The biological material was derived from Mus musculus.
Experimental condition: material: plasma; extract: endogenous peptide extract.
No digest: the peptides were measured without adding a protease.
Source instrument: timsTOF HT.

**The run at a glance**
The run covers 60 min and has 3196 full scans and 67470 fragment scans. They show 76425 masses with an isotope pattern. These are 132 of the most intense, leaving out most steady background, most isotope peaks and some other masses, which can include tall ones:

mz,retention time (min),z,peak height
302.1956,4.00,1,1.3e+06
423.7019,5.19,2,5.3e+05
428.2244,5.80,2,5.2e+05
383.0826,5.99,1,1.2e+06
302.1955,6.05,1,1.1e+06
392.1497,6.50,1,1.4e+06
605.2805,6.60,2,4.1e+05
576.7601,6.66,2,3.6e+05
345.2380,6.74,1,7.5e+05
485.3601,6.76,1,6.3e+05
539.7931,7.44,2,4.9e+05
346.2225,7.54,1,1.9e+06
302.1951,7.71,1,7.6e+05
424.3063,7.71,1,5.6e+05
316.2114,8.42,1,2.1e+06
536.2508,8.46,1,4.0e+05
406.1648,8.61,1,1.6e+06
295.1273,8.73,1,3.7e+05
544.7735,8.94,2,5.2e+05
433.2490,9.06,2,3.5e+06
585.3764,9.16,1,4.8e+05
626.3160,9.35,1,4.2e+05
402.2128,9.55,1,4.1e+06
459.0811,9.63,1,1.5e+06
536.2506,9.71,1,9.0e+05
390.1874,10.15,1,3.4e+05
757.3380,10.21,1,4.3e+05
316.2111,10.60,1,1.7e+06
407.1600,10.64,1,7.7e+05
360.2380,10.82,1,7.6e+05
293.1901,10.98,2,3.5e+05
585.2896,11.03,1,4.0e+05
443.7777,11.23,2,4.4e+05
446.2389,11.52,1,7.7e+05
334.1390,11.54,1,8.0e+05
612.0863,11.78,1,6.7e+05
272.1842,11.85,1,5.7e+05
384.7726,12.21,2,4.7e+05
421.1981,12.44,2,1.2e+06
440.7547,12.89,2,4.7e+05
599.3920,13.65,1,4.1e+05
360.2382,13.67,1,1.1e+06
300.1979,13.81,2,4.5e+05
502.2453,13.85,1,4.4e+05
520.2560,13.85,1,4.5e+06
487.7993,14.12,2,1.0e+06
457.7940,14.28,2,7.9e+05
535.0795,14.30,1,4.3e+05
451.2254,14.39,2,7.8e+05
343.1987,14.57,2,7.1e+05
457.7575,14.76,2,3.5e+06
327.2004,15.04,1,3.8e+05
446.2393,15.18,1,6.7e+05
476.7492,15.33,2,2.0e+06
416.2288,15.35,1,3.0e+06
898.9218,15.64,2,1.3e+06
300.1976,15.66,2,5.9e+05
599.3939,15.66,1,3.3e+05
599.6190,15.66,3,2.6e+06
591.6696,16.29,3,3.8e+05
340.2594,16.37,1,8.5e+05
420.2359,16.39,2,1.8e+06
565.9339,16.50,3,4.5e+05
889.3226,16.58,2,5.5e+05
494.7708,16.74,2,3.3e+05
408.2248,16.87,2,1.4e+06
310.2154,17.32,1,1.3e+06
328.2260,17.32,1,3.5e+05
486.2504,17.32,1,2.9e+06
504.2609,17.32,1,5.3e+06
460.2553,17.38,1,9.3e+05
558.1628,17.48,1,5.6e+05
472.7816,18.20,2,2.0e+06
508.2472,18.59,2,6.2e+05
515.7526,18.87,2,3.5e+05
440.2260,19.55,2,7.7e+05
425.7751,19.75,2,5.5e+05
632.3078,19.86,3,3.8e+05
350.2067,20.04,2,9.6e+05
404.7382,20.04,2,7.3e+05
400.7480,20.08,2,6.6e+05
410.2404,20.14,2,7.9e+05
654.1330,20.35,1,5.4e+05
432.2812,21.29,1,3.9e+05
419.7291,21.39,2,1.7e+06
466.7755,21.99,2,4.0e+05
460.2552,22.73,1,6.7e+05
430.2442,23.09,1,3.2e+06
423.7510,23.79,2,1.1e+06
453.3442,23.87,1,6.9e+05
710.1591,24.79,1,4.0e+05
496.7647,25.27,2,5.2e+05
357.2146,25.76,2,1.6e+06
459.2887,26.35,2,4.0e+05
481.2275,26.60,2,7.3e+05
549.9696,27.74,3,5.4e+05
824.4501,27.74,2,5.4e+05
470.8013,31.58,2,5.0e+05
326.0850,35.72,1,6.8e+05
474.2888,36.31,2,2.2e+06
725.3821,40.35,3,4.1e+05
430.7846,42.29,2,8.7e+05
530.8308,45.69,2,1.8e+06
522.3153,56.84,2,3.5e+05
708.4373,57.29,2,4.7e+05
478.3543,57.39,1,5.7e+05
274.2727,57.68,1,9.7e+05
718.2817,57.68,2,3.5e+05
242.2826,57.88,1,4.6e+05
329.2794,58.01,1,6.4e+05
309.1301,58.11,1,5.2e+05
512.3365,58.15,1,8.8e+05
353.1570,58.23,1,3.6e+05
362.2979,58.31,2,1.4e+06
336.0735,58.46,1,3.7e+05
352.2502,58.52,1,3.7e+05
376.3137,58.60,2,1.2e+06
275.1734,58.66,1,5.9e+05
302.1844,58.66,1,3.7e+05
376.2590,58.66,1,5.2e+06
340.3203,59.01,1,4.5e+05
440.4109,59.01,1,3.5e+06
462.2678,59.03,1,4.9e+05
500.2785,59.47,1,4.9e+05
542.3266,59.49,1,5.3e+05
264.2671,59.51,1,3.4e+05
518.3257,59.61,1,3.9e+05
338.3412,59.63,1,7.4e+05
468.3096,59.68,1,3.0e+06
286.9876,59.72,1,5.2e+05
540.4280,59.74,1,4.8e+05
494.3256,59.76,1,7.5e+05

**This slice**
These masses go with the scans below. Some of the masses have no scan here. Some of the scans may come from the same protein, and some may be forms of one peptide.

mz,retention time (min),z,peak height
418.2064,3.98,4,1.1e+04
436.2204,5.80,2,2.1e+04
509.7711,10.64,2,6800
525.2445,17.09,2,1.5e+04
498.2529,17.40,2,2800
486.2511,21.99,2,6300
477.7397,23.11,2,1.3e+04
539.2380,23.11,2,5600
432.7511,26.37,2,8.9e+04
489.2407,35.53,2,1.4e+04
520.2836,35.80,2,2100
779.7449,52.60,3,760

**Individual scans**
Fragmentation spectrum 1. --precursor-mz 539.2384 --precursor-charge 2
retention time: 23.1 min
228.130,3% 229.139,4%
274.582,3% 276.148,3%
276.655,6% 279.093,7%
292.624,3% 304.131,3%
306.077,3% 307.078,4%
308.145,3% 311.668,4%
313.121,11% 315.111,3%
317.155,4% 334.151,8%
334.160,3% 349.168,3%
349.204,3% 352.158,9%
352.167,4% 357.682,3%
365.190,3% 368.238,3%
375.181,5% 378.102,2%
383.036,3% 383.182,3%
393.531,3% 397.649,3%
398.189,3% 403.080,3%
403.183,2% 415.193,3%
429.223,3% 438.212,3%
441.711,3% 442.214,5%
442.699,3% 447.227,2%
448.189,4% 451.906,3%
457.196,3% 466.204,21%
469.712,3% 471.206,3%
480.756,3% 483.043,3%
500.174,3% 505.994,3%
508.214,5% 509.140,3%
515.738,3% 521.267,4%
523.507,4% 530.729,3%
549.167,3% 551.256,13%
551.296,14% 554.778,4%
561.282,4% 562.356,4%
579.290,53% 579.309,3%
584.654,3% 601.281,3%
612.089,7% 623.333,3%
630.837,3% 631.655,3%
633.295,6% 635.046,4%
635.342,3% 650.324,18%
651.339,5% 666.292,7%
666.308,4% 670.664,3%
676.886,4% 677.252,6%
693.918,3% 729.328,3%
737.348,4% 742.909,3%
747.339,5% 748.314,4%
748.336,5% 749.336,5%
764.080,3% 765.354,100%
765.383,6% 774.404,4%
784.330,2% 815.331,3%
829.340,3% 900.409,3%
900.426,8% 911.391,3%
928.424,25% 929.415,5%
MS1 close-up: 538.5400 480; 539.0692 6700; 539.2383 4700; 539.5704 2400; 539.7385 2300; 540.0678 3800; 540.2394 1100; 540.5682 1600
Interpreted peaks: y2 +YM = 313.121, b3 +VDH = 352.158, b4 +N = 466.204, b5 +I = 579.290, b6 +A = 650.324, b7 +D = 765.354, b7(2+) = 383.182, b8 +Y = 928.424, b3-H2O = 334.151, b4-H2O = 448.189, b5-H2O = 561.282, b6-NH3 = 633.295, b6-NH3(2+) = 317.155, b7-H2O = 747.339, b7-NH3 = 748.336, b8-NH3 = 911.391, a4 = 438.212, a5 = 551.296, a8 = 900.426, p-NH3(2+) = 530.729, HNI internal = 365.190
Proposed peptides:
1. VDHNIADYM, probability 98%
Source protein: Pre-mRNA-processing-splicing factor 8 (Prpf8, Q99PV0)

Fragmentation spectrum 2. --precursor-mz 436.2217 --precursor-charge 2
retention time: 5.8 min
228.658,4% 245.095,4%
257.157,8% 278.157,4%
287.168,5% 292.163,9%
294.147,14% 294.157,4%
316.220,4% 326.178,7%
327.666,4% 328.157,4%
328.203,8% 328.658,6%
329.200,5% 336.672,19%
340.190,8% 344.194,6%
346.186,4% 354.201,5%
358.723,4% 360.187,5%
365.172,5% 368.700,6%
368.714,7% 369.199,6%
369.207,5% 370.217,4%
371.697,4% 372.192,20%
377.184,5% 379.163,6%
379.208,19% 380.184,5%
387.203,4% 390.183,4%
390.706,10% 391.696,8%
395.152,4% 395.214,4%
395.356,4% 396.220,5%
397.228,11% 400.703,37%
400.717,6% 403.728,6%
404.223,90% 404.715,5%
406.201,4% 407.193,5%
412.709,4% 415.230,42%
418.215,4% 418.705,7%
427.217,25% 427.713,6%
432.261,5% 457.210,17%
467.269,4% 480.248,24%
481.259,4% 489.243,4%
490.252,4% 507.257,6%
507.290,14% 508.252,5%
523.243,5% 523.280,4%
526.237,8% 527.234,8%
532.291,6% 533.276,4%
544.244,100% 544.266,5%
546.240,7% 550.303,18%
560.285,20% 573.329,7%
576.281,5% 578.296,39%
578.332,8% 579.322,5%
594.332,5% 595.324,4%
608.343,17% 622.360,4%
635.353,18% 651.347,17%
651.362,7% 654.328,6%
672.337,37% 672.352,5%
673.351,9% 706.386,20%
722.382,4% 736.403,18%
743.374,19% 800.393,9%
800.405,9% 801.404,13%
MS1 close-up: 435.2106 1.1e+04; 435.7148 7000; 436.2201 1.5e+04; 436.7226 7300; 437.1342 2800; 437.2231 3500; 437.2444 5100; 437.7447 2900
Interpreted peaks: y2 +KM[Oxidation] = 294.147, y3 +Y = 457.210, y4 +S = 544.244, y5 +K = 672.337, y5(2+) = 336.672, y6 +A = 743.374, y6(2+) = 372.192, y7 +G = 800.393, y7(2+) = 400.703, b4 = 328.203, b5 +S = 415.230, b6 +Y = 578.296, b7 +K = 706.386, y4-CH4SO = 480.248, y4-H2O = 526.237, y5-CH4SO = 608.343, y5-H2O = 654.328, y5-H2O(2+) = 327.666, y5-NH3(2+) = 328.157, y6-CH4SO(2+) = 340.190, y7-CH4SO(2+) = 368.700, y7-H2O(2+) = 391.696, b6-H2O = 560.285, p-CH4SO(2+) = 404.223, p-H2O(2+) = 427.217, p-NH3(2+) = 427.713, YK internal = 292.163, GAKS internal = 344.194, KSYK internal = 507.290
Proposed peptides:
1. AGAKSYKM[Oxidation], probability 99%
Source protein: Carbamoyl-phosphate synthase [ammonia], mitochondrial (Cps1, Q8C196)

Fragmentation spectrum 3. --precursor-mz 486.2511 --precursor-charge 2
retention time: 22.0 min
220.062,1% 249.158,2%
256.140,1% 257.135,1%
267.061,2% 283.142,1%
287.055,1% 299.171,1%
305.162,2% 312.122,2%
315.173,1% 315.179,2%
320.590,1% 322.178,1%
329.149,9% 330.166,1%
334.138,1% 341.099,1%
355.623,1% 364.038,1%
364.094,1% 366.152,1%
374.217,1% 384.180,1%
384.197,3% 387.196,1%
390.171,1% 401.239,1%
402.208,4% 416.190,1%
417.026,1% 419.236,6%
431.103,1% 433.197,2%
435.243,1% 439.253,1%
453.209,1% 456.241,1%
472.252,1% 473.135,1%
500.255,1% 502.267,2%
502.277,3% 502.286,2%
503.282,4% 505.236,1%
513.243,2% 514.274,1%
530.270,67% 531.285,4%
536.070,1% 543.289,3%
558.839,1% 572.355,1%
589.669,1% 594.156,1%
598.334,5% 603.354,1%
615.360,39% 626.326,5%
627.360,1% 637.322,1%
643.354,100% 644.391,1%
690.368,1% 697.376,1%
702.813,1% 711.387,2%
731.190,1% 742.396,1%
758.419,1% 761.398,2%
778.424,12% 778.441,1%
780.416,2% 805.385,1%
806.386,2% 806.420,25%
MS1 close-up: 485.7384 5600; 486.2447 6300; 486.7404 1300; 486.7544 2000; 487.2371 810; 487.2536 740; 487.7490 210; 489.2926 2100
Interpreted peaks: y2 +YF = 329.149, b3 +RGT = 315.179, b4 +S = 402.208, b5 +Q = 530.270, b6 +L = 643.354, b6(2+) = 322.178, b7 +Y = 806.420, b4-H2O = 384.197, b5-NH3 = 513.243, b6-NH3 = 626.326, a4 = 374.217, a5 = 502.277, a6 = 615.360, a7 = 778.424
Proposed peptides:
1. RGTSQLYF, probability 95%
Source protein: Delta(3,5)-Delta(2,4)-dienoyl-CoA isomerase, mitochondrial (Ech1, O35459)

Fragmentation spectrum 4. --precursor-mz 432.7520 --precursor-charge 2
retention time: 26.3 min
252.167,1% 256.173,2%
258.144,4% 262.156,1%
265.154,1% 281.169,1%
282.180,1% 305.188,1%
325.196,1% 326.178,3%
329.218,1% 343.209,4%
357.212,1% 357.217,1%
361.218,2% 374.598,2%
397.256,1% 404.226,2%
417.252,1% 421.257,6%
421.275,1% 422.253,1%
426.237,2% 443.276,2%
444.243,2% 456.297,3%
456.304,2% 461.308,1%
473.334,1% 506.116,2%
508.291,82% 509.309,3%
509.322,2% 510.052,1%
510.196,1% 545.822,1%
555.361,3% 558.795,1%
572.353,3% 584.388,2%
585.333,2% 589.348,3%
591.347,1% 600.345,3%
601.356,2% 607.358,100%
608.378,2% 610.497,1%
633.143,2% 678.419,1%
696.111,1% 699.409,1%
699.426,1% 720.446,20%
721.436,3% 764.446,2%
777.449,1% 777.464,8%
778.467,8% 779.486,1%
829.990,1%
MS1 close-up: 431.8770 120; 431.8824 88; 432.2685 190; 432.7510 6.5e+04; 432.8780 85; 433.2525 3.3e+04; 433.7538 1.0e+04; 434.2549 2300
Interpreted peaks: y2 +VF = 265.154, y3 +R = 421.257, y4 +S = 508.291, y5 +V = 607.358, y6 +L = 720.446, y7 +G = 777.464, b3 +SGL = 258.144, b4 +V = 357.212, b5 +S = 444.243, b6 +R = 600.345, b7 +V = 699.409, y3-NH3 = 404.226, y5-H2O = 589.348, b5-H2O = 426.237, a4 = 329.218, a6 = 572.353, VSR-H2O internal = 325.196, VSR internal = 343.209
Proposed peptides:
1. SGLVSRVF, probability 99%
Source protein: Delta(3,5)-Delta(2,4)-dienoyl-CoA isomerase, mitochondrial (Ech1, O35459)

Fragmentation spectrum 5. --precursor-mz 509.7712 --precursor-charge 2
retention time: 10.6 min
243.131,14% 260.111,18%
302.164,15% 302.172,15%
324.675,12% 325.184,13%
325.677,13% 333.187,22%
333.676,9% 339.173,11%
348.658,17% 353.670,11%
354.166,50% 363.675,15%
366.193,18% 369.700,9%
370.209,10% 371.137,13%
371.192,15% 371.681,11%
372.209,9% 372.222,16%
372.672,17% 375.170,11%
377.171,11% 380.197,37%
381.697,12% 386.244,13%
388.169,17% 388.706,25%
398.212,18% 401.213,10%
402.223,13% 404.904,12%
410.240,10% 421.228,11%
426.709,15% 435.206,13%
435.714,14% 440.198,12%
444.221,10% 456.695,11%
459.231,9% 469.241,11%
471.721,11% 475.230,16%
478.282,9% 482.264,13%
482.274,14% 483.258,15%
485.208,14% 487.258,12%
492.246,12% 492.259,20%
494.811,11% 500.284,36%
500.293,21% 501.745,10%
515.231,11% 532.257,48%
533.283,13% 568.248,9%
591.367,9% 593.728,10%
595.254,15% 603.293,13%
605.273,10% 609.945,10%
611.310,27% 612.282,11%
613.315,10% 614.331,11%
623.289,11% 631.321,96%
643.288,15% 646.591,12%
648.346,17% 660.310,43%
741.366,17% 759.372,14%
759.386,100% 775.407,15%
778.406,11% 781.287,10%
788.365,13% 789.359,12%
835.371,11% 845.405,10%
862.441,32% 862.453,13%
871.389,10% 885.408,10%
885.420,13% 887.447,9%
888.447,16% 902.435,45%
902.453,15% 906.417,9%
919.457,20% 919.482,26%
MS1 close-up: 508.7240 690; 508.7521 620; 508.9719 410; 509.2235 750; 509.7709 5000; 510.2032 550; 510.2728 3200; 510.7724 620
Interpreted peaks: y6 = 775.407, y7 +S = 862.441, y8 +G = 919.457, b4 = 372.222, b5 +Q = 500.284, b6 +M = 631.321, b7 +Q = 759.386, b7(2+) = 380.197, b8 +Q = 887.447, b8(2+) = 444.221, y2-NH3 = 243.131, y3-H2O = 370.209, y3-NH3 = 371.192, y7-NH3 = 845.405, y8-NH3 = 902.435, b5-H2O = 482.274, b5-NH3 = 483.258, b6-H2O = 613.315, b7-H2O = 741.366, b7-NH3(2+) = 371.681, b8-NH3(2+) = 435.714, GSKQ internal = 401.213, SKQM internal = 475.230
Proposed peptides:
1. VGSKQMQQI, probability 99%
Source protein: Large ribosomal subunit protein uL10 (Rplp0, P14869)

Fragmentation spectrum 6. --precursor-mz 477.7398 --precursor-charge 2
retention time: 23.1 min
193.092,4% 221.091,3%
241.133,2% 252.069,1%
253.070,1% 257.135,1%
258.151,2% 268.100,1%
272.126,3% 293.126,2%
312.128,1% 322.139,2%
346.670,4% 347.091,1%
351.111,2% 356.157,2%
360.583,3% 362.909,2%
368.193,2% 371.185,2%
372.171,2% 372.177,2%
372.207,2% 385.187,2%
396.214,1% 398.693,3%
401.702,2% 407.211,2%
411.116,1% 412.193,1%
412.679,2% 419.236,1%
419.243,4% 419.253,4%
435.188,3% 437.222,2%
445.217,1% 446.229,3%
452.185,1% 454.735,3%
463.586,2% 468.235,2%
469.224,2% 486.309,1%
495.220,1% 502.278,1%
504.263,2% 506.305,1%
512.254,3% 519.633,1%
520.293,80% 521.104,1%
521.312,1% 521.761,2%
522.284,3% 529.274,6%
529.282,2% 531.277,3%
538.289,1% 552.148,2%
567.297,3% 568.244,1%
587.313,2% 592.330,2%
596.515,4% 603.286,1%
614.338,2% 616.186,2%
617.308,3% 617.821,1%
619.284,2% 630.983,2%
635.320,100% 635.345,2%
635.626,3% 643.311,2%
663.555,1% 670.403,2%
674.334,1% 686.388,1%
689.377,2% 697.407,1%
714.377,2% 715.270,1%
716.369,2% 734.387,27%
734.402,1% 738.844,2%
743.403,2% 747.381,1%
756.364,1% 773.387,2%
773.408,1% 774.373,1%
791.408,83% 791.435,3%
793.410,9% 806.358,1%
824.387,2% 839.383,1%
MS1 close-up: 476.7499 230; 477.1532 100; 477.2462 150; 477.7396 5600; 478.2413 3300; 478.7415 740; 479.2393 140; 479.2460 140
Interpreted peaks: y3 +RML = 419.243, y4 +T = 520.293, y5 +D = 635.320, y6 +V = 734.387, y7 +G = 791.408, y7(2+) = 396.214, b2 +YG = 221.091, b4 +VD = 435.188, b6(2+) +TR = 346.670, b7(2+) +M = 412.193, y4-H2O = 502.278, y5-H2O = 617.308, y6-H2O = 716.369, y7-H2O = 773.408, y7-NH3 = 774.373, b6-H2O = 674.334, b7-NH3 = 806.358, p-NH3(2+) = 469.224, GVD internal = 272.126
Proposed peptides:
1. YGVDTRML, probability 99%
Source protein: Carbamoyl-phosphate synthase [ammonia], mitochondrial (Cps1, Q8C196)

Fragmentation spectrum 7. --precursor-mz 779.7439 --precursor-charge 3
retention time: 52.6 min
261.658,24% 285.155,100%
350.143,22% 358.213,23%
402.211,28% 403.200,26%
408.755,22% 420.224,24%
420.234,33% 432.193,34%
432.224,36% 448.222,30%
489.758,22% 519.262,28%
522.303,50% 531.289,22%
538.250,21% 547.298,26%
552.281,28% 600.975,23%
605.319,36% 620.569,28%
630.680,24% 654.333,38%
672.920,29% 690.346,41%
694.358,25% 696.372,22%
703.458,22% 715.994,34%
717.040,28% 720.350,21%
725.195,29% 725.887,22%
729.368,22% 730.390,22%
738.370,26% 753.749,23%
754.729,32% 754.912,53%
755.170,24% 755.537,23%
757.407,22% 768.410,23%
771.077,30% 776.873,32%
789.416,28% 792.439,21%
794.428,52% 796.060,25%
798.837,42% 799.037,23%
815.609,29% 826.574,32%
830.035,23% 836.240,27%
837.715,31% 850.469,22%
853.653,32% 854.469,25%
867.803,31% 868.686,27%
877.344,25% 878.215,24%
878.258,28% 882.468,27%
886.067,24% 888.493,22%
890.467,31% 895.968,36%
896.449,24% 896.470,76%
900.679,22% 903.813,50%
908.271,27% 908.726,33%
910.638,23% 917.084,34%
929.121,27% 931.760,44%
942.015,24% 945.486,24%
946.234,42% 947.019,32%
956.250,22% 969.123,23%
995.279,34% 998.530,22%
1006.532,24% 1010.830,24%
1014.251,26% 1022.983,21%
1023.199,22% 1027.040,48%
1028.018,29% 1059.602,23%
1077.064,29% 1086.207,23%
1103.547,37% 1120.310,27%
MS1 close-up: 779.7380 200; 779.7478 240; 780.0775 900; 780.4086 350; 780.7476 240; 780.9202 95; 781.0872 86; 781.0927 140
Interpreted peaks: y7 = 789.416, y8 +T = 890.467, y16(2+) = 895.968, y17(2+) +V = 945.486, y18(2+) +Y = 1027.040, b3 +ANV = 285.155, b4 +Y = 448.222, b5 +V = 547.298, a4 = 420.224, y16(2+) M+1 = 896.470
Proposed peptides:
1. ANVYVGFQVQLDLTGIFMHGK, probability 65%
Source protein: Pre-mRNA-processing-splicing factor 8 (Prpf8, Q99PV0), if the peptide is right

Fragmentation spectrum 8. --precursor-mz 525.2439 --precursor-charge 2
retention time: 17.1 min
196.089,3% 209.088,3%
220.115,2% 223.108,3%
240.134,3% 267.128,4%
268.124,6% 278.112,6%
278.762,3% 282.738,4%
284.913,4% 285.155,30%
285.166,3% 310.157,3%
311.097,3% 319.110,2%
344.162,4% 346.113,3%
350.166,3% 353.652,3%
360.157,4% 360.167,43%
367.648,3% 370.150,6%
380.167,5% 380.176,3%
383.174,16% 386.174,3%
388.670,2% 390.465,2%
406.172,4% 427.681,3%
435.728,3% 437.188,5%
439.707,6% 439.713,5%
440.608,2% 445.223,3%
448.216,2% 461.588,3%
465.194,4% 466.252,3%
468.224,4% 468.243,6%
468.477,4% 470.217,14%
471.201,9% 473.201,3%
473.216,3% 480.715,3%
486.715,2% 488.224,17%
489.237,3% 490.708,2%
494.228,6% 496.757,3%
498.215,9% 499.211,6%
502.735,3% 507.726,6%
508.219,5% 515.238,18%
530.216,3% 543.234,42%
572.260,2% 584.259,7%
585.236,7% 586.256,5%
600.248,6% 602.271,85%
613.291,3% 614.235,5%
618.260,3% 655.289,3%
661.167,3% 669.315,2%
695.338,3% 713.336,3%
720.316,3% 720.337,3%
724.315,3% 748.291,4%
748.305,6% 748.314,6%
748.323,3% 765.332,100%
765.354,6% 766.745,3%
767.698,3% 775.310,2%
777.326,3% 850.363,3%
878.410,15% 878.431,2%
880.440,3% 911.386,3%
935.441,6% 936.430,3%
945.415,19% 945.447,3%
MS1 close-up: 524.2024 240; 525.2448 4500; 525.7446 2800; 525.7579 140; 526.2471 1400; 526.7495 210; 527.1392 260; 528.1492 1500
Interpreted peaks: y2 +GF = 223.108, y3 +H = 360.167, y4 +Q = 488.224, y5 +N = 602.271, y6 +Y = 765.332, y6(2+) = 383.174, y7 +L = 878.410, y7(2+) = 439.713, y8 +G = 935.441, y8(2+) = 468.224, b3 +NGL = 285.155, b4 +Y = 448.216, y4-H2O = 470.217, y4-NH3 = 471.201, y5-NH3 = 585.236, y6-NH3 = 748.305, YN internal = 278.112, NQH internal = 380.167, YNQ internal = 406.172, NQHG internal = 437.188, YNQH internal = 543.234
Proposed peptides:
1. NGLYNQHGF, probability 99%
Source protein: Receptor-interacting serine/threonine-protein kinase 1 (Ripk1, Q60855)

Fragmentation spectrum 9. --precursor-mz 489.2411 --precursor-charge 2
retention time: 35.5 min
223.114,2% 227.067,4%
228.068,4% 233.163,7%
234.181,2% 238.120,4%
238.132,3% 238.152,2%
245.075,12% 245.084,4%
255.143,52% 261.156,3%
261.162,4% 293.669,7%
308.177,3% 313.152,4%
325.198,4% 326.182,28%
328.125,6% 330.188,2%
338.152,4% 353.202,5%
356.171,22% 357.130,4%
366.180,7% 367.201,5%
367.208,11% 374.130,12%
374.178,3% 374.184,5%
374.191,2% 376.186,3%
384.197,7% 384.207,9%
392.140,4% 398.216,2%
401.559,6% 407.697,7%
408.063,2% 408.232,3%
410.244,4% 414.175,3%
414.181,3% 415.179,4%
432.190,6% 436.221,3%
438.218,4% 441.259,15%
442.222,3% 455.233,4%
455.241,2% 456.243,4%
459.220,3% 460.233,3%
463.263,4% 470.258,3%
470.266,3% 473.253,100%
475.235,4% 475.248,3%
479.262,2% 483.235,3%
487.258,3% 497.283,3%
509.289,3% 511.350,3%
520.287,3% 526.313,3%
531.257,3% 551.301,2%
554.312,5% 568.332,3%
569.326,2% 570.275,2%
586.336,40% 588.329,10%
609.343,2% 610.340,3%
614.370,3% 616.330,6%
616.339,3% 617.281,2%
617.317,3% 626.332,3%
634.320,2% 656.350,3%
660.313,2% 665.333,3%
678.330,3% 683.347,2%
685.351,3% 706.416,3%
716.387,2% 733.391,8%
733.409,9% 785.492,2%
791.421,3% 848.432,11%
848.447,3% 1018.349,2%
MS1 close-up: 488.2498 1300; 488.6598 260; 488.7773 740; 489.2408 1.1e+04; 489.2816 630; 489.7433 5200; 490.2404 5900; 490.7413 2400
Interpreted peaks: y2 +HV = 255.143, y3 +A = 326.182, y4 +F = 473.253, y5 +I = 586.336, y5(2+) = 293.669, y6 +F = 733.409, y6(2+) = 367.208, y7 +D = 848.432, b2 +ED = 245.075, b3 +F = 392.140, y4-H2O = 455.241, b2-H2O = 227.067, b3-H2O = 374.130, FI-CO internal = 233.163, FI internal = 261.162, FAH internal = 356.171, DFI internal = 376.186, FIF internal = 408.232
Proposed peptides:
1. EDFIFAHV, probability 99%
Source protein: PDZ domain-containing protein GIPC1 (Gipc1, Q9Z0G0) (or a close relative)

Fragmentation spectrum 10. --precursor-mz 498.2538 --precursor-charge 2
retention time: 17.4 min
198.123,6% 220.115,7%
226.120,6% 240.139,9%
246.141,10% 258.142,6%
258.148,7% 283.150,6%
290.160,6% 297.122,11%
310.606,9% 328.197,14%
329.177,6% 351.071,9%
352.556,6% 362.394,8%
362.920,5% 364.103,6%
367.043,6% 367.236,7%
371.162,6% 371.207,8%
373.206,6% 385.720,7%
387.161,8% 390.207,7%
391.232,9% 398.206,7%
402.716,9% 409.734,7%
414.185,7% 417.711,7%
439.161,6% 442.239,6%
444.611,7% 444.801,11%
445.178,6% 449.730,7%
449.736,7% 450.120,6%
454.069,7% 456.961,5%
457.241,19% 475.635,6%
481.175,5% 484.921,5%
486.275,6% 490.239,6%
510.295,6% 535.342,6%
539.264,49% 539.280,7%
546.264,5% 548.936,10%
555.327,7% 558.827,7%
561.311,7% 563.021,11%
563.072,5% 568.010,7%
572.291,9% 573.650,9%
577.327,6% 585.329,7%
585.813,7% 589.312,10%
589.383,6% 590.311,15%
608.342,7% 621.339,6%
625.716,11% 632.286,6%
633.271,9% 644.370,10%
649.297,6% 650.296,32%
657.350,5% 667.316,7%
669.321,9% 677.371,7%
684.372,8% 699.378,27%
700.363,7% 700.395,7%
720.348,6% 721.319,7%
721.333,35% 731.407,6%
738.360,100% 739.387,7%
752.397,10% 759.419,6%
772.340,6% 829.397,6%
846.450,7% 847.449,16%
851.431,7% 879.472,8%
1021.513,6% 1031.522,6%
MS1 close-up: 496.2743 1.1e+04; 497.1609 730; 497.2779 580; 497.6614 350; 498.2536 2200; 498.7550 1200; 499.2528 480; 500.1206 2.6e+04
Interpreted peaks: y2 +FM = 297.122, y4 +KN = 539.264, y5 +Q = 667.316, y6 +A = 738.360, y7 +I = 851.431, b3 +SGI = 258.148, b4 +A = 329.177, b5 +Q = 457.241, b6 +K = 585.329, b7 +N = 699.378, b8 +F = 846.450, y5-NH3 = 650.296, y6-NH3 = 721.333, y7-NH3(2+) = 417.711, b3-H2O = 240.139, AQK internal = 328.197, AQKN internal = 442.239
Proposed peptides:
1. SGIAQKNFM, probability 99%
Source protein: F-box only protein 32 (Fbxo32, Q9CPU7)

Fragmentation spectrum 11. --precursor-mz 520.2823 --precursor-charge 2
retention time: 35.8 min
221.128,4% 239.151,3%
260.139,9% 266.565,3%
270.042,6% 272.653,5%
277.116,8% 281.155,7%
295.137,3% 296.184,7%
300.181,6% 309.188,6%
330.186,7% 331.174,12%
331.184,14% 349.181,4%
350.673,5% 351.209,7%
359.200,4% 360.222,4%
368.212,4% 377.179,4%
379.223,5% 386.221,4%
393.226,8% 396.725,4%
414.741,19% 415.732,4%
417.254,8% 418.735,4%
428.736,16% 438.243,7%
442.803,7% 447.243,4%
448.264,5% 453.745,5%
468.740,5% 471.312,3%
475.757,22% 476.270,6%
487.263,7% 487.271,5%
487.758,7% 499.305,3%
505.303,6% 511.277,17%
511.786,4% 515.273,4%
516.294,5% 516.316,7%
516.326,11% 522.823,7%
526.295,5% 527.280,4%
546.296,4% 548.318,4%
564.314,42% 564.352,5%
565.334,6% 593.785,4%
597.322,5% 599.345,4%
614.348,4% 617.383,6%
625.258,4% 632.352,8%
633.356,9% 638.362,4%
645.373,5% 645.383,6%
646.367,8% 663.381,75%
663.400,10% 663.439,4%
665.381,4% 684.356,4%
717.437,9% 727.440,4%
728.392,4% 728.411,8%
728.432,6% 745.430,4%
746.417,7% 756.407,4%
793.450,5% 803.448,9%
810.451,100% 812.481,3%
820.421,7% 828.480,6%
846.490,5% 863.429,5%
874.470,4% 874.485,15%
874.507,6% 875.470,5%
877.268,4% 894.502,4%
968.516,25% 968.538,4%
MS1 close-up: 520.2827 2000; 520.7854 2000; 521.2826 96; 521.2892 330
Interpreted peaks: y4 = 564.314, y5 +V = 663.381, y6 +F = 810.451, y8 +GT = 968.516, b4 = 377.179, b6 +VR = 632.352, b7 +L = 745.430, b8 +E = 874.485, y2-H2O = 277.116, y4-H2O = 546.296, y5-H2O = 645.373, y6-H2O(2+) = 396.725, y7-H2O(2+) = 447.243, y8-H2O(2+) = 475.757, b6-H2O = 614.348, b7-NH3 = 728.411, b8-H2O(2+) = 428.736, a7 = 717.437, p-H2O(2+) = 511.277, FVRL internal = 516.326
Proposed peptides:
1. AGTFVRLEF, probability 99%
Source protein: Retinoic acid receptor responder protein 2 (Rarres2, Q9DD06)

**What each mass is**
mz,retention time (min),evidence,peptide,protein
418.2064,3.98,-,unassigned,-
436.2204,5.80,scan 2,AGAKSYKM[Oxidation],Cps1
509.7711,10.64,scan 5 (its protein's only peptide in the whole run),VGSKQMQQI,Rplp0 (rests on one peptide)
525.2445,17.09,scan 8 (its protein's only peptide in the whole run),NGLYNQHGF,Ripk1 (rests on one peptide)
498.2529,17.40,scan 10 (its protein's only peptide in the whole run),SGIAQKNFM,Fbxo32 (rests on one peptide)
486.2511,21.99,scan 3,RGTSQLYF,Ech1
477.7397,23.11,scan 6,YGVDTRML,Cps1
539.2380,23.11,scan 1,VDHNIADYM,Prpf8
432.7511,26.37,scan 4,SGLVSRVF,Ech1
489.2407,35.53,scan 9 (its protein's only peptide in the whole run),EDFIFAHV,Gipc1 (or a close relative) (rests on one peptide)
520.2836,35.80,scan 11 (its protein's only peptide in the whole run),AGTFVRLEF,Rarres2 (rests on one peptide)
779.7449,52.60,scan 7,ANVYVGFQVQLDLTGIFMHGK (uncertain),"Prpf8, if the peptide is right"

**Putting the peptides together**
- Scans 2 and 6: 2 peptides of Carbamoyl-phosphate synthase [ammonia], mitochondrial (Cps1, Q8C196). These scans cover residues 162-169 and 304-311 of its 1500 residues.
- Scans 3 and 4: 2 peptides of Delta(3,5)-Delta(2,4)-dienoyl-CoA isomerase, mitochondrial (Ech1, O35459). These scans cover residues 20-27 and 239-246 of its 327 residues.